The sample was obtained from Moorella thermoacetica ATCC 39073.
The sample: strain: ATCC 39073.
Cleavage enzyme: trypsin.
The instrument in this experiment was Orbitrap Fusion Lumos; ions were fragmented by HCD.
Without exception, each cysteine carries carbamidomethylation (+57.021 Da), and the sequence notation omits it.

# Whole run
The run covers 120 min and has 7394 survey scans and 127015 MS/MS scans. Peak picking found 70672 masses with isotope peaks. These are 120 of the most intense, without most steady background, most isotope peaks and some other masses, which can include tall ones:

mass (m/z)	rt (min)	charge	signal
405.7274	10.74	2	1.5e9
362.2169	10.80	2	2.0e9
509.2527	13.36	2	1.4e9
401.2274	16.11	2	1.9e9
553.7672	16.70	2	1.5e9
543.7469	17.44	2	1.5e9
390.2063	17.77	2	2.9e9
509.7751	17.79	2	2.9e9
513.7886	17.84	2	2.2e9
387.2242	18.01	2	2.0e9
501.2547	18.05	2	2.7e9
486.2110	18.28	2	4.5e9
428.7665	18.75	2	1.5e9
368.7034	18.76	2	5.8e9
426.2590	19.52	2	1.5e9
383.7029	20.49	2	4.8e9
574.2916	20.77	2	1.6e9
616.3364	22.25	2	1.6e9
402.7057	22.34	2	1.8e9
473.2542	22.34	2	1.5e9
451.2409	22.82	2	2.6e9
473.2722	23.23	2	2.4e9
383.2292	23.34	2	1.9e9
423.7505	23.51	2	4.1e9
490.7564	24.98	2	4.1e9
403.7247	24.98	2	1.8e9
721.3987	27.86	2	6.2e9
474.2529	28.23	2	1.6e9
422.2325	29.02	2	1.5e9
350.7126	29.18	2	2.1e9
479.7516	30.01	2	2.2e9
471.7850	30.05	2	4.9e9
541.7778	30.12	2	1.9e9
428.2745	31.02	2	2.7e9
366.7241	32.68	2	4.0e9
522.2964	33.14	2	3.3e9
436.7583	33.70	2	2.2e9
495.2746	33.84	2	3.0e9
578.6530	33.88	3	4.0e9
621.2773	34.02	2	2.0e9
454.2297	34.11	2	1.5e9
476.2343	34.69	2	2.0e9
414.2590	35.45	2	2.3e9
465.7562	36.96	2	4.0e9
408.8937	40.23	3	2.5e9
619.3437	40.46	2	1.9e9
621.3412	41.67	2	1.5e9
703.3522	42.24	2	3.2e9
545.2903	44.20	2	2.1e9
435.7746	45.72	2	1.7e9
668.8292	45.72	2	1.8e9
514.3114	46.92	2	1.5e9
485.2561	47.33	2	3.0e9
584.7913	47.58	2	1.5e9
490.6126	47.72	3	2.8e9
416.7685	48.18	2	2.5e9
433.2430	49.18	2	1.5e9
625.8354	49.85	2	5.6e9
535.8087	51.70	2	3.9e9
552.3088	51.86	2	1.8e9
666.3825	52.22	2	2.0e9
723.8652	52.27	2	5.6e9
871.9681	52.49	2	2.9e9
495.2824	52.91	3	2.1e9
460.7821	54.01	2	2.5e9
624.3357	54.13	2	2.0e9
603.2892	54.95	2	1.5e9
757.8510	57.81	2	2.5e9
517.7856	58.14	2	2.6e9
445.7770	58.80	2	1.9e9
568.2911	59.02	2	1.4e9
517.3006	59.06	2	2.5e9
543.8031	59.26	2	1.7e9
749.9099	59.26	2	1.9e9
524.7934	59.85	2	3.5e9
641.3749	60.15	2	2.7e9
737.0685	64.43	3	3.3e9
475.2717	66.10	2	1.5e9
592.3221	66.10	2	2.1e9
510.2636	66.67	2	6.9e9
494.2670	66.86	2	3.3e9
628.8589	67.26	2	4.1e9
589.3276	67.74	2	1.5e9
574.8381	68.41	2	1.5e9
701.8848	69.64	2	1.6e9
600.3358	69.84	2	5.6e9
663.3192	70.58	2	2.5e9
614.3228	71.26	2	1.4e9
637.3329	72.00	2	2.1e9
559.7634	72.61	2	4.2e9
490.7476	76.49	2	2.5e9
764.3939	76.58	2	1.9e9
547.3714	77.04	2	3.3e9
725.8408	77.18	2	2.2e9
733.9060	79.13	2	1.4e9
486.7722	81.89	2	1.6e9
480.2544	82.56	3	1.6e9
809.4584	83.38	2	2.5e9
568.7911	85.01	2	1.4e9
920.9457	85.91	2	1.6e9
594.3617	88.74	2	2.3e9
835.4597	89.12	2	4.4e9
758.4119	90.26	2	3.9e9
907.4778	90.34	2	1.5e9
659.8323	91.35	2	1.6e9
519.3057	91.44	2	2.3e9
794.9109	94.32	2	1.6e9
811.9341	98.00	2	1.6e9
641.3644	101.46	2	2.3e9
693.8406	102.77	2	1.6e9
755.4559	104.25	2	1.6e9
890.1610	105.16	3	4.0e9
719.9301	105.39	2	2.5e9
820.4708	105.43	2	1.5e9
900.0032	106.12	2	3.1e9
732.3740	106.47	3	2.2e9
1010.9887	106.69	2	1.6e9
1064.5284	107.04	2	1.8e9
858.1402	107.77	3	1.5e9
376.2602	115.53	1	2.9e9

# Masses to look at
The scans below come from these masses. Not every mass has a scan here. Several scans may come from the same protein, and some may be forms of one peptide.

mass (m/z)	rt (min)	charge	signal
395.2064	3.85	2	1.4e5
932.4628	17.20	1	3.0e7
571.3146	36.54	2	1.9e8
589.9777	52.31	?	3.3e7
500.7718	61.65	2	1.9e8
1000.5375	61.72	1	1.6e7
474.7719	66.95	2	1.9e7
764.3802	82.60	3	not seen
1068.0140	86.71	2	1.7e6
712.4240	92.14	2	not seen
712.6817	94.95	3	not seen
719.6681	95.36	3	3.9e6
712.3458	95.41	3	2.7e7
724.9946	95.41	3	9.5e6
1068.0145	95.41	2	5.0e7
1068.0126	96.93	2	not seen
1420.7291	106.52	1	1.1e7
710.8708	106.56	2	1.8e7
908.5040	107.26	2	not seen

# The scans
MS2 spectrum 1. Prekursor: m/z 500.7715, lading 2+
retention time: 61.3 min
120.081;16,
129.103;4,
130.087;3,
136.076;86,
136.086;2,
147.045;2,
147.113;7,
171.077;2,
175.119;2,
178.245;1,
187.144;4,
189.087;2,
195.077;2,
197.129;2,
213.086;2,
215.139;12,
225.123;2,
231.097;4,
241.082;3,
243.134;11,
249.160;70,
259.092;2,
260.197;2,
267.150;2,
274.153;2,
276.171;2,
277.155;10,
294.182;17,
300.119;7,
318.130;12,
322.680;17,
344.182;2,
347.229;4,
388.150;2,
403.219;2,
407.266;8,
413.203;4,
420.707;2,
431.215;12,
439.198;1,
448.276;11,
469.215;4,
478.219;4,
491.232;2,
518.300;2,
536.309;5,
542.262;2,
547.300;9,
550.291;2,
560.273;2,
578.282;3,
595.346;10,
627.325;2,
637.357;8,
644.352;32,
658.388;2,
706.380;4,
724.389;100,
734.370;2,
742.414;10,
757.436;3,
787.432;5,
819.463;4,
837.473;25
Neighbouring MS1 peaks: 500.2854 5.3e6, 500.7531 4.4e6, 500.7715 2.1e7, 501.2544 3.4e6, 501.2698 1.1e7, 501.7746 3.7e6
Marked peaks: y6 724.389, immonium Y 136.076, a2 249.160, y7 837.473, y2 294.182, immonium F 120.081, internal LSTE 431.215, internal EL-CO 215.139, internal STE 318.130, internal EL 243.134, b2 277.155, y3 407.266, y5 637.357, internal STE-H2O 300.119, y1 147.113, y4 536.309, internal TE 231.097, y7-H2O 819.463, y1-H2O 129.103, y6-H2O 706.380, y1-NH3 130.087, internal TE-H2O 213.086, internal EL-H2O 225.123, internal TEL 344.182, y2-H2O 276.171, internal ST 189.087, internal ST-H2O 171.077, y4-H2O 518.300
First choice: YLSTELFK, probability 0.99
From: Cysteine synthase (Moth_1706, Q2RHT1)
Further peaks fit a co-eluting peptide: EEFFTSLK [z=2] - b2 259.092, y2 260.197, y3 347.229, y4 448.276, y5 595.346, y6 742.414

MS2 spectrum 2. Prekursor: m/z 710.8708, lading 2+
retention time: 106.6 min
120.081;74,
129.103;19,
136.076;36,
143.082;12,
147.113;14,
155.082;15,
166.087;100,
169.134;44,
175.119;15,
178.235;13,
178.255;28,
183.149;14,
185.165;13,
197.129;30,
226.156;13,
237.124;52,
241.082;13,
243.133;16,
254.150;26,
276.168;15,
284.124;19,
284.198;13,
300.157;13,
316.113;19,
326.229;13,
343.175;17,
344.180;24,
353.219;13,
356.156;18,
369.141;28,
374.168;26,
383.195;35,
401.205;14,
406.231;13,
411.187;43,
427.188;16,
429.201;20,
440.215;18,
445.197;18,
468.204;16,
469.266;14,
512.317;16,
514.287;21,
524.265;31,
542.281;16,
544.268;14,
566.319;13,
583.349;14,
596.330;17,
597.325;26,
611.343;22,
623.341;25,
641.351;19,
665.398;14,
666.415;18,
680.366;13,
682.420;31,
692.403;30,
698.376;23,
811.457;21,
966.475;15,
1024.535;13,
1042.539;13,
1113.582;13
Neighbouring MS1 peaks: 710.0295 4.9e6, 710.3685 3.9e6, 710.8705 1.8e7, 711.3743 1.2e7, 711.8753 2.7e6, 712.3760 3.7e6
Marked peaks: y1 166.087, immonium F 120.081, y2 237.124, b4-H2O 411.187, b5-H2O 524.265, b6-H2O 623.341, b7 698.376, a5 514.287, b8 811.457, b4 429.201, b6 641.351, b3 316.113, b5 542.281, a4 401.205, internal GLL 284.198, internal EGL 300.157, b2-H2O 241.082, b11 1042.539, b12 1113.582, b7-H2O 680.366, b11-H2O 1024.535
First choice: EEGLLVGISSGAAAF, probability 0.99
From: Cysteine synthase (Moth_1706, Q2RHT1)

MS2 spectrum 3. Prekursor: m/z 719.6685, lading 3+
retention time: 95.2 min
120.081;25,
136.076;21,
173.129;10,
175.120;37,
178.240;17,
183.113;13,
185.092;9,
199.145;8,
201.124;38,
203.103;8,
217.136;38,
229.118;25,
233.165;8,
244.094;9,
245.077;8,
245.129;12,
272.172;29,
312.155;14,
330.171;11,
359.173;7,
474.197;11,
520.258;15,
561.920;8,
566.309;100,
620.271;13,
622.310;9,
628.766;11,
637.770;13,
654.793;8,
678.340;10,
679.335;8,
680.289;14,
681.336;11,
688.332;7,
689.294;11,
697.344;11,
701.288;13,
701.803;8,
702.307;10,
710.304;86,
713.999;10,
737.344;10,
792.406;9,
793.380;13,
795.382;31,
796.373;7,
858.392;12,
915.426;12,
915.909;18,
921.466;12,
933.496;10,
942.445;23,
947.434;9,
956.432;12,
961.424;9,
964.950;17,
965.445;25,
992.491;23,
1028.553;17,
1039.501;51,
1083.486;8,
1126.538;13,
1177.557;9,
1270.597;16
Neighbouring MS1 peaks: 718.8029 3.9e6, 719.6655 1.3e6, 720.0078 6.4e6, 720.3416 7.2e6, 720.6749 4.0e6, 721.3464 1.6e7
Marked peaks: none made
First choice: unassigned

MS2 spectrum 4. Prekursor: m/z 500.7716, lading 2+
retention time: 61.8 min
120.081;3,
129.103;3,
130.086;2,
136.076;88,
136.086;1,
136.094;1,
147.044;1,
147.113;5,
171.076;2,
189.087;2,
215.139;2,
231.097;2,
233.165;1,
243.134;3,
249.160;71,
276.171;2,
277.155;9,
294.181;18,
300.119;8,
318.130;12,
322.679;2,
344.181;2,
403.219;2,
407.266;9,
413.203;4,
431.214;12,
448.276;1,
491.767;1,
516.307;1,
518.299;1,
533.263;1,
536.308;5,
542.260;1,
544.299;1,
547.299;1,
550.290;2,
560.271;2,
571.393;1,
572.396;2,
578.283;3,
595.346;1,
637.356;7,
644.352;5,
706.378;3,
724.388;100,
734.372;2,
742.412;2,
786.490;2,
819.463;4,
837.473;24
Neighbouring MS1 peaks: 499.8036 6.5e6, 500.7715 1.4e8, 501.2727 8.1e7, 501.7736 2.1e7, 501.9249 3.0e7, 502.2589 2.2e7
Same precursor as scan 1. The peaks in common include that scan's b2, y1, y2, y3, y4, y5, y6 and y7.
Marked peaks: y6 724.388, immonium Y 136.076, a2 249.160, y7 837.473, y2 294.181, internal LSTE 431.214, internal STE 318.130, b2 277.155, y3 407.266, internal STE-H2O 300.119, y5 637.356, y4 536.308, y1 147.113, y7-H2O 819.463, y1-H2O 129.103, y6-H2O 706.378, internal EL 243.134, immonium F 120.081, y2-H2O 276.171, internal EL-CO 215.139, y1-NH3 130.086, internal TEL 344.181, internal ST-H2O 171.076, internal ST 189.087, internal TE 231.097, y4-H2O 518.299, precursor-H2O(2+) 491.767
First choice: YLSTELFK, probability 0.99
From: Cysteine synthase (Moth_1706, Q2RHT1)

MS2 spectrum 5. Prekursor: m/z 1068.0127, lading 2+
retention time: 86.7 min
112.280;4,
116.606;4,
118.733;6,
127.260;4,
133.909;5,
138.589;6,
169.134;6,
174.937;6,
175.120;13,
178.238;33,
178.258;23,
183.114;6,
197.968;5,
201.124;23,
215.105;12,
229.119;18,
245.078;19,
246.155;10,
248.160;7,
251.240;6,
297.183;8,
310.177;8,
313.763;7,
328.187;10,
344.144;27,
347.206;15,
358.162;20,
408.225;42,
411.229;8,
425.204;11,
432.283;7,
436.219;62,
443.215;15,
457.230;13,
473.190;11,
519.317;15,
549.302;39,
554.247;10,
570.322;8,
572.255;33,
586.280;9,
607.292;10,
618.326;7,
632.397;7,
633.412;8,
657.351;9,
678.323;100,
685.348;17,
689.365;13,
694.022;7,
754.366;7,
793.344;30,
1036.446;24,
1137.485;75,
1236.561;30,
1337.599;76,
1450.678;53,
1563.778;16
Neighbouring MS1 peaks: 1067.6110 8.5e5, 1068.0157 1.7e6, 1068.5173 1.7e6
Marked peaks: y6 678.323, y12 1337.599, y10 1137.485, y13 1450.678, b5 572.255, y7 793.344, y11 1236.561, internal VDE 344.144, y9 1036.446, a2 201.124, internal DEI 358.162, internal DE 245.078, b2 229.119, b6 685.348, y14 1563.778, b4 443.215, y3 347.206, internal VDEI 457.230, y1 175.120, internal VD 215.105, b4-H2O 425.204, b3 328.187, b5-H2O 554.247, y5 607.292, y2 246.155, a6 657.351, b3-H2O 310.177
First choice: EVVDEIITVTNEDAMETAR, probability 0.99
From: Cysteine synthase (Moth_1706, Q2RHT1)

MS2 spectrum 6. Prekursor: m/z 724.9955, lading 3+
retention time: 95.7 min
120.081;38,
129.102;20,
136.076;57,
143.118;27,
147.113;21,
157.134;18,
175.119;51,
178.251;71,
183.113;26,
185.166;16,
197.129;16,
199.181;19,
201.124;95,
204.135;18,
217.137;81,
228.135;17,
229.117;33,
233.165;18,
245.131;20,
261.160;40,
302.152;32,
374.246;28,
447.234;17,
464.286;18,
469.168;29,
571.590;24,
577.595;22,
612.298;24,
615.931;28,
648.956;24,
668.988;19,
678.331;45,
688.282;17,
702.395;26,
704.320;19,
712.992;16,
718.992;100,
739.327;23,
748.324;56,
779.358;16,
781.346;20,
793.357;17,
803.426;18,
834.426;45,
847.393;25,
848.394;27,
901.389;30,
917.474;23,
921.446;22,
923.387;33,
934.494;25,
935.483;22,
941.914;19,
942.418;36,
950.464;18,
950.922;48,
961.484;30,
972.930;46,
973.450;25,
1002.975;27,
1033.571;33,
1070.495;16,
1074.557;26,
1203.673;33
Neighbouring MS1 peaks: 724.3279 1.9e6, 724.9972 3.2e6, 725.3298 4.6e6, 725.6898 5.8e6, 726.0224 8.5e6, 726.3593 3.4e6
Marked peaks: none made
First choice: no reliable match

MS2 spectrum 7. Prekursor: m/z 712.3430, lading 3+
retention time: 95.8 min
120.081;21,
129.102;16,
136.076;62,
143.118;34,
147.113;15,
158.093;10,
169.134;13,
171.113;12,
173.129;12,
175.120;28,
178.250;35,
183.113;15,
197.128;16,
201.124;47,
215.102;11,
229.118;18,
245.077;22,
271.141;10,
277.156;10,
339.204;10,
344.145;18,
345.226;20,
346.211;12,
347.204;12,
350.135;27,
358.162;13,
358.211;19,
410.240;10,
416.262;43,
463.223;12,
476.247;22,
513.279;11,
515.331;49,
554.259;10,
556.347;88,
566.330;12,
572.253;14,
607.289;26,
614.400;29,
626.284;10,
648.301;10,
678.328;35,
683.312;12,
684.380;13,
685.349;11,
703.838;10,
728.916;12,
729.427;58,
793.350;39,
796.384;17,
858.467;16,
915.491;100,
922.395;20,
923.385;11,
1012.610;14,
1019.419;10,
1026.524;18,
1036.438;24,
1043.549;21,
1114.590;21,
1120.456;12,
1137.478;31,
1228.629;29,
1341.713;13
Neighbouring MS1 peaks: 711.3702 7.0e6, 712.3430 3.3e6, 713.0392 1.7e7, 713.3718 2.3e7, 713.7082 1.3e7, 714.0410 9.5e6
The same neutral mass as scan 5, at another charge, but 9 min later. The peaks in common include scan 5's b6, y1, y3, y5, y6, y7, y9 and y10.
Marked peaks: a2 201.124, y7 793.350, y6 678.328, y10 1137.478, y1 175.120, y5 607.289, y9 1036.438, y4 476.247, y8 922.395, internal VDE 344.145, b2 229.118, b5 572.253, internal DEI 358.162, y3 347.204, y10-NH3 1120.456, b6 685.349, y1-NH3 158.093, y9-NH3 1019.419
First choice: EVVDEIITVTNEDAMETAR, probability 0.99
From: Cysteine synthase (Moth_1706, Q2RHT1)
Further peaks fit a co-eluting peptide: GIYGEYLINAQGEDVVAGIR [z=3] - b2 171.113, y3 345.226, y4 416.262, y5 515.331, y6 614.400, y7 729.427, b7 796.384, y8 858.467, y9 915.491, y10 1043.549, y11 1114.590, y12 1228.629, y13 1341.713

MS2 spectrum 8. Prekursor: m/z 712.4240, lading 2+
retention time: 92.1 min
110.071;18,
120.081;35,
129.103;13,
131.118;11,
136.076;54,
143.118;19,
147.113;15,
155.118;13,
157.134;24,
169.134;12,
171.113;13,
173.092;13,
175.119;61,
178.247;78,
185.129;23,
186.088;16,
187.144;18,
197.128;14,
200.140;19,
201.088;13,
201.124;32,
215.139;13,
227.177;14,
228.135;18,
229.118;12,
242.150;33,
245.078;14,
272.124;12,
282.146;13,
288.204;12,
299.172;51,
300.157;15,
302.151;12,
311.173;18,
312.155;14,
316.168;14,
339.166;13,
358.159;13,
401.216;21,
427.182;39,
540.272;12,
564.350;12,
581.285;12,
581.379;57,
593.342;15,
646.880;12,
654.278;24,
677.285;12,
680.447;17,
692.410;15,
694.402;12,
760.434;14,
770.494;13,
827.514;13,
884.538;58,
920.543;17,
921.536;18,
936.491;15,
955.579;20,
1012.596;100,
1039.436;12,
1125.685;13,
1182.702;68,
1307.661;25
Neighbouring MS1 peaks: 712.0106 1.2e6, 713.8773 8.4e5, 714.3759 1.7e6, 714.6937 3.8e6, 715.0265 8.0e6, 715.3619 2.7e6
Marked peaks: y10 1012.596, y12 1182.702, y1 175.119, y8 884.538, y5 581.379, b3 299.172, immonium F 120.081, b2 242.150, y9 955.579, internal GIG 228.135, y6 680.447, internal GAG 186.088, b3-NH3 282.146, y11 1125.685, y7 827.514, y5-NH3 564.350, y2 288.204
First choice: IQGIGAGFVPPVLR, probability 0.99
From: Cysteine synthase (Moth_1706, Q2RHT1)

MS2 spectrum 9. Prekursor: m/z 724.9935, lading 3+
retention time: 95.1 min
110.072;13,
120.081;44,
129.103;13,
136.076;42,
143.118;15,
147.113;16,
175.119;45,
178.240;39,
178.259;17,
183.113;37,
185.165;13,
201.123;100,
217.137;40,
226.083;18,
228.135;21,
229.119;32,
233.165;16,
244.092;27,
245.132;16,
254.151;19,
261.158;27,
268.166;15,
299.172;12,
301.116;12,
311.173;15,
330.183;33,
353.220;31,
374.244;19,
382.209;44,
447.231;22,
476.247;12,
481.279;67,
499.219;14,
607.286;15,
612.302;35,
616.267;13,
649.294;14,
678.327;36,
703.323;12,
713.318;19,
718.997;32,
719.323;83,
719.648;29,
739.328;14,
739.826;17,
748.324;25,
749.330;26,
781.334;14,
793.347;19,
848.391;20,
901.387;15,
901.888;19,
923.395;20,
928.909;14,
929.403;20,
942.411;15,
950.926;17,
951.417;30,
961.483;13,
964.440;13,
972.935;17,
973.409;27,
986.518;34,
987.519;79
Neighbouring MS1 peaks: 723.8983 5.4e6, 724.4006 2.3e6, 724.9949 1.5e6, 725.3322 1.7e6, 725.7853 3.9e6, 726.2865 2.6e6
Marked peaks: a2 201.123, precursor-NH3(3+) 719.323, y1 175.119, y6 678.327, b2 229.119, y16(2+) 923.395, y7 793.347, y17(2+) 972.935, y5 607.286, y4 476.247
First choice: EVVDEIITVTNEDAMETAR plus a calcium ion in place of two protons (+37.947 Da), site not determined, probability 0.40
From: Cysteine synthase (Moth_1706, Q2RHT1), if the peptide is right

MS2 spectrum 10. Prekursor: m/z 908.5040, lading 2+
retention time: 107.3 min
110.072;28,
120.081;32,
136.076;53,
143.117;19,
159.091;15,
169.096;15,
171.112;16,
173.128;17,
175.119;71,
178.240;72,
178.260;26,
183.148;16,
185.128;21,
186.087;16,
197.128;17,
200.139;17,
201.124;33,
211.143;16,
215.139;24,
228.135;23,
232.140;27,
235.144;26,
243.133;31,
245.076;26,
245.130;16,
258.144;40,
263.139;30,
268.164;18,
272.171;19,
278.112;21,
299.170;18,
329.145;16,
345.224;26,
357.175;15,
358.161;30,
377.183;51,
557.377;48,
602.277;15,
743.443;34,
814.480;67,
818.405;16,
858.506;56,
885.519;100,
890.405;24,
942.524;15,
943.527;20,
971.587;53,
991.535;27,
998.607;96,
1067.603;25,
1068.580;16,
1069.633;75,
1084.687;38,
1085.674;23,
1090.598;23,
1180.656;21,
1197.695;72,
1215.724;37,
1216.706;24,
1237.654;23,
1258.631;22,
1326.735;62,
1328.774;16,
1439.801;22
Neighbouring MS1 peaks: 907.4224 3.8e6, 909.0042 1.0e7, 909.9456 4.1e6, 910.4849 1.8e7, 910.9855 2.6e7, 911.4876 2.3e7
Marked peaks: none made
First choice: unidentified

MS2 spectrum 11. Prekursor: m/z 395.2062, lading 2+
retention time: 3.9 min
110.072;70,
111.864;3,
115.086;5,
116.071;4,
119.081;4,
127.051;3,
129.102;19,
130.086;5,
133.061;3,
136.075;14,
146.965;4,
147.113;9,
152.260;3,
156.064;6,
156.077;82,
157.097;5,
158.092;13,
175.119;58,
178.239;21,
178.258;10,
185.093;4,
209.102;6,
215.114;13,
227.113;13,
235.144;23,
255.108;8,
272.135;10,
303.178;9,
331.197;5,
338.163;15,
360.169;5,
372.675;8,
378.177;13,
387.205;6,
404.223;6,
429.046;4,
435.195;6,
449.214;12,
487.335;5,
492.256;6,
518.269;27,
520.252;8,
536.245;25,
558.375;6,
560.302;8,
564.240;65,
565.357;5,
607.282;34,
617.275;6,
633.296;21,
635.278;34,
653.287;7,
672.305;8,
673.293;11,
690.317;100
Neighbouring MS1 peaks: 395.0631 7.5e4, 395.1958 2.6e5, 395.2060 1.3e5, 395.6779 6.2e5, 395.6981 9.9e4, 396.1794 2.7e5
Marked peaks: none made
First choice: unidentified
Some peaks fit a peptide that may have been co-isolated: VGDNTGAR [z=2] - b2 157.097, y1 175.119, y3 303.178, y4 404.223, y5 518.269, y6 633.296, y7 690.317

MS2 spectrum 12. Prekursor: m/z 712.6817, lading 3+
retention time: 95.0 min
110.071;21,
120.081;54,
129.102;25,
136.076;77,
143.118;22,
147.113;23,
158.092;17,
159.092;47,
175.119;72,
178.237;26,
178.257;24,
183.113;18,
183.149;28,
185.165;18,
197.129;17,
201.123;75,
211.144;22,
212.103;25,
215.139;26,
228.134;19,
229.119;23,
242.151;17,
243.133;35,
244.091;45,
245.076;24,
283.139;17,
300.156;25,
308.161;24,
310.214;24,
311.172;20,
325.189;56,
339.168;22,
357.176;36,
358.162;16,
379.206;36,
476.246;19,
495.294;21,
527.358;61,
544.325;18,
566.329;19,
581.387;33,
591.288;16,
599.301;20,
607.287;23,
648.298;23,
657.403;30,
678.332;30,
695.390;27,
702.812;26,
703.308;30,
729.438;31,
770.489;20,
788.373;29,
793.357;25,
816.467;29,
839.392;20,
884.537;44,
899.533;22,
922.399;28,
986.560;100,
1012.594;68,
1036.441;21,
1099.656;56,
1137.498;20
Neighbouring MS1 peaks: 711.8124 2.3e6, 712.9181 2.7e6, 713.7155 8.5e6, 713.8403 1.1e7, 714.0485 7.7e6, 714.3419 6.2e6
Marked peaks: a2 201.123, y1 175.119, y6 678.332, y8 922.399, y7 793.357, y5 607.287, b2 229.119, y9 1036.441, y10 1137.498, y4 476.246, y1-NH3 158.092
First choice: EVVDEIITVTNEDAMETAR at M+1, probability 0.99
From: Cysteine synthase (Moth_1706, Q2RHT1)

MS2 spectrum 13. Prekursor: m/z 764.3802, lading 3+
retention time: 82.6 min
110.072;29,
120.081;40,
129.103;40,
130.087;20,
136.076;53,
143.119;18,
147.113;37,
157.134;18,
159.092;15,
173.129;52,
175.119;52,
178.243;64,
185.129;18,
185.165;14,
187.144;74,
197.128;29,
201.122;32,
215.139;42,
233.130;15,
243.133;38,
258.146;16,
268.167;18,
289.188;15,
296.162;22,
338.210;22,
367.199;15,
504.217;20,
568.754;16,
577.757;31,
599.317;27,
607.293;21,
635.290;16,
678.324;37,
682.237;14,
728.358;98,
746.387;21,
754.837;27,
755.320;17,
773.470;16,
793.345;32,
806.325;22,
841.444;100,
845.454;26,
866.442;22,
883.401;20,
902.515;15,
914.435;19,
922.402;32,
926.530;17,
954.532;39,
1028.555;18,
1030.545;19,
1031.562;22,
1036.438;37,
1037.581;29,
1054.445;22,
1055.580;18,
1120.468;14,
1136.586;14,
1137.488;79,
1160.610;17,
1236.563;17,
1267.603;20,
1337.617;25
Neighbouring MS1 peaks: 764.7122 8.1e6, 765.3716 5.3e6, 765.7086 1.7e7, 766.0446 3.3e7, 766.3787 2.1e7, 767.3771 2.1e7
Relative to scan 5, the neutral mass is about 156.11 Da heavier. Recurring here: that scan's y1, y5, y6, y7, y9, y10, y11 and y12. Shifted by that mass: that scan's b4 to 599.317 (b5 here), b5 to 728.358 (b6 here), b6 to 841.444 (b7 here).
Marked peaks: b7 841.444, b6 728.358, y10 1137.488, y1 175.119, b8 954.532, y6 678.324, y9 1036.438, y7 793.345, y8 922.402, b9-H2O 1037.581, b5 599.317, y12 1337.617, y5 607.293, b9 1055.580, y11 1236.563, a8 926.530, y10-NH3 1120.468
First choice: REVVDEIITVTNEDAMETAR, probability 0.99
From: Cysteine synthase (Moth_1706, Q2RHT1)

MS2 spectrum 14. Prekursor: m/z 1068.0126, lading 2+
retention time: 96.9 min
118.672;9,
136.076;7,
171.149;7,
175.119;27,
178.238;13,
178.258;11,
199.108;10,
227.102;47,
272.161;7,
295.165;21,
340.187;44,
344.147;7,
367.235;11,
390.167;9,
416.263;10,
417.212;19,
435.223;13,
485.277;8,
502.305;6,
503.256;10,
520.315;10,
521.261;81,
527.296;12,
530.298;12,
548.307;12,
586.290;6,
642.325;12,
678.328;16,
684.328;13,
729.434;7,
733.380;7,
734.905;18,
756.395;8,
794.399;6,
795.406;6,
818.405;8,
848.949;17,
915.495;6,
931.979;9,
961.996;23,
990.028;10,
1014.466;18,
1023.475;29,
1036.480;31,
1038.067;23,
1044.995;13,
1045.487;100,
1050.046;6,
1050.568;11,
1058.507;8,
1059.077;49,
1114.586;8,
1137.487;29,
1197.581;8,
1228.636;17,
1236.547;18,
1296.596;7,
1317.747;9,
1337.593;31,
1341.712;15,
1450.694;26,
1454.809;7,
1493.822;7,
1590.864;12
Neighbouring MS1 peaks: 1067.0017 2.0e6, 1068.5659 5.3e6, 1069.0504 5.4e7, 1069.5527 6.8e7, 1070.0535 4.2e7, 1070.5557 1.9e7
Same precursor as scan 5, but 10 min later. Shared peaks include that scan's y1, y6, y10, y11, y12 and y13.
Marked peaks: y12 1337.593, y10 1137.487, y1 175.119, y13 1450.694, y11 1236.547, y6 678.328
First choice: EVVDEIITVTNEDAMETAR, probability 0.90
From: Cysteine synthase (Moth_1706, Q2RHT1)

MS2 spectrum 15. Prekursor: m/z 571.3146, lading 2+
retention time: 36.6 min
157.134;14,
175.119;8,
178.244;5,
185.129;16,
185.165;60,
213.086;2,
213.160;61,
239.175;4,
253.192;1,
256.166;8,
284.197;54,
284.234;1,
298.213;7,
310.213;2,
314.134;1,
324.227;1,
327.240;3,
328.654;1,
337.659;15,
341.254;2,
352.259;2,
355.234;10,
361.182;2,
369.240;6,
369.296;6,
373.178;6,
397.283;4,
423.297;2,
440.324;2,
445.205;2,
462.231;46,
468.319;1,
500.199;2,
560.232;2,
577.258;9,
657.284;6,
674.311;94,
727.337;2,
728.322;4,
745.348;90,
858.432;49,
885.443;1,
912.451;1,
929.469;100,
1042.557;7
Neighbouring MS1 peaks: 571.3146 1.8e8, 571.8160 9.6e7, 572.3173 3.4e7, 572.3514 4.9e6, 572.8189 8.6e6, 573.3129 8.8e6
Marked peaks: y9 929.469, y6 674.311, y7 745.348, b2 213.160, a2 185.165, b3 284.197, y8 858.432, y4 462.231, internal LA 185.129, y6(2+) 337.659, internal LA-CO 157.134, y5 577.258, y1 175.119, internal AIA 256.166, internal LAI 298.213, y10 1042.557, y6-NH3 657.284, y7(2+) 373.178, b4 397.283, y7-NH3 728.322, y5-NH3 560.232, y7-H2O 727.337, y3 361.182, internal PD 213.086, y4-NH3 445.205, internal PDTGE 500.199, a5 440.324, y6-H2O(2+) 328.654, internal PDT 314.134, b5 468.319, y9-NH3 912.451
First choice: VLAIAPDTGER, probability 0.99
From: Cysteine synthase (Moth_1706, Q2RHT1)

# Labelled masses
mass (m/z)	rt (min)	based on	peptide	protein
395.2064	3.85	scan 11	unassigned	-
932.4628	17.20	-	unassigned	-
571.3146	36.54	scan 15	VLAIAPDTGER	Cysteine synthase (Q2RHT1)
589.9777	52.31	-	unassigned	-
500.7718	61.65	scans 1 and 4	YLSTELFK	Cysteine synthase (Q2RHT1)
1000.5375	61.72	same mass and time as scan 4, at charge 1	YLSTELFK	Cysteine synthase (Q2RHT1)
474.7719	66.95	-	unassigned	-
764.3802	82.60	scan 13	REVVDEIITVTNEDAMETAR	Cysteine synthase (Q2RHT1)
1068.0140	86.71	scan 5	EVVDEIITVTNEDAMETAR	Cysteine synthase (Q2RHT1)
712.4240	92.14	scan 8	IQGIGAGFVPPVLR	Cysteine synthase (Q2RHT1)
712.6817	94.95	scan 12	EVVDEIITVTNEDAMETAR at M+1	Cysteine synthase (Q2RHT1)
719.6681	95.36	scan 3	unassigned	-
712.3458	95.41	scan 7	EVVDEIITVTNEDAMETAR	Cysteine synthase (Q2RHT1)
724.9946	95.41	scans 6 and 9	EVVDEIITVTNEDAMETAR with a calcium ion in place of two protons (+37.947 Da) (unlocalised) (only a guess)	Cysteine synthase (Q2RHT1), if the peptide is right
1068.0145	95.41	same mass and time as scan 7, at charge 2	EVVDEIITVTNEDAMETAR	Cysteine synthase (Q2RHT1)
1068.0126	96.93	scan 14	EVVDEIITVTNEDAMETAR	Cysteine synthase (Q2RHT1)
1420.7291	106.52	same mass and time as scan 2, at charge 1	EEGLLVGISSGAAAF	Cysteine synthase (Q2RHT1)
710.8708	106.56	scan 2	EEGLLVGISSGAAAF	Cysteine synthase (Q2RHT1)
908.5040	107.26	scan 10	unassigned	-

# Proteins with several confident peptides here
- Scans 1, 2, 4, 5, 7, 8, 12, 13, 14 and 15: 6 peptides of Cysteine synthase (Moth_1706, Q2RHT1). These scans cover residues 219-252, 257-271 and 286-304 of its 306 residues. Scan 9 may belong here too.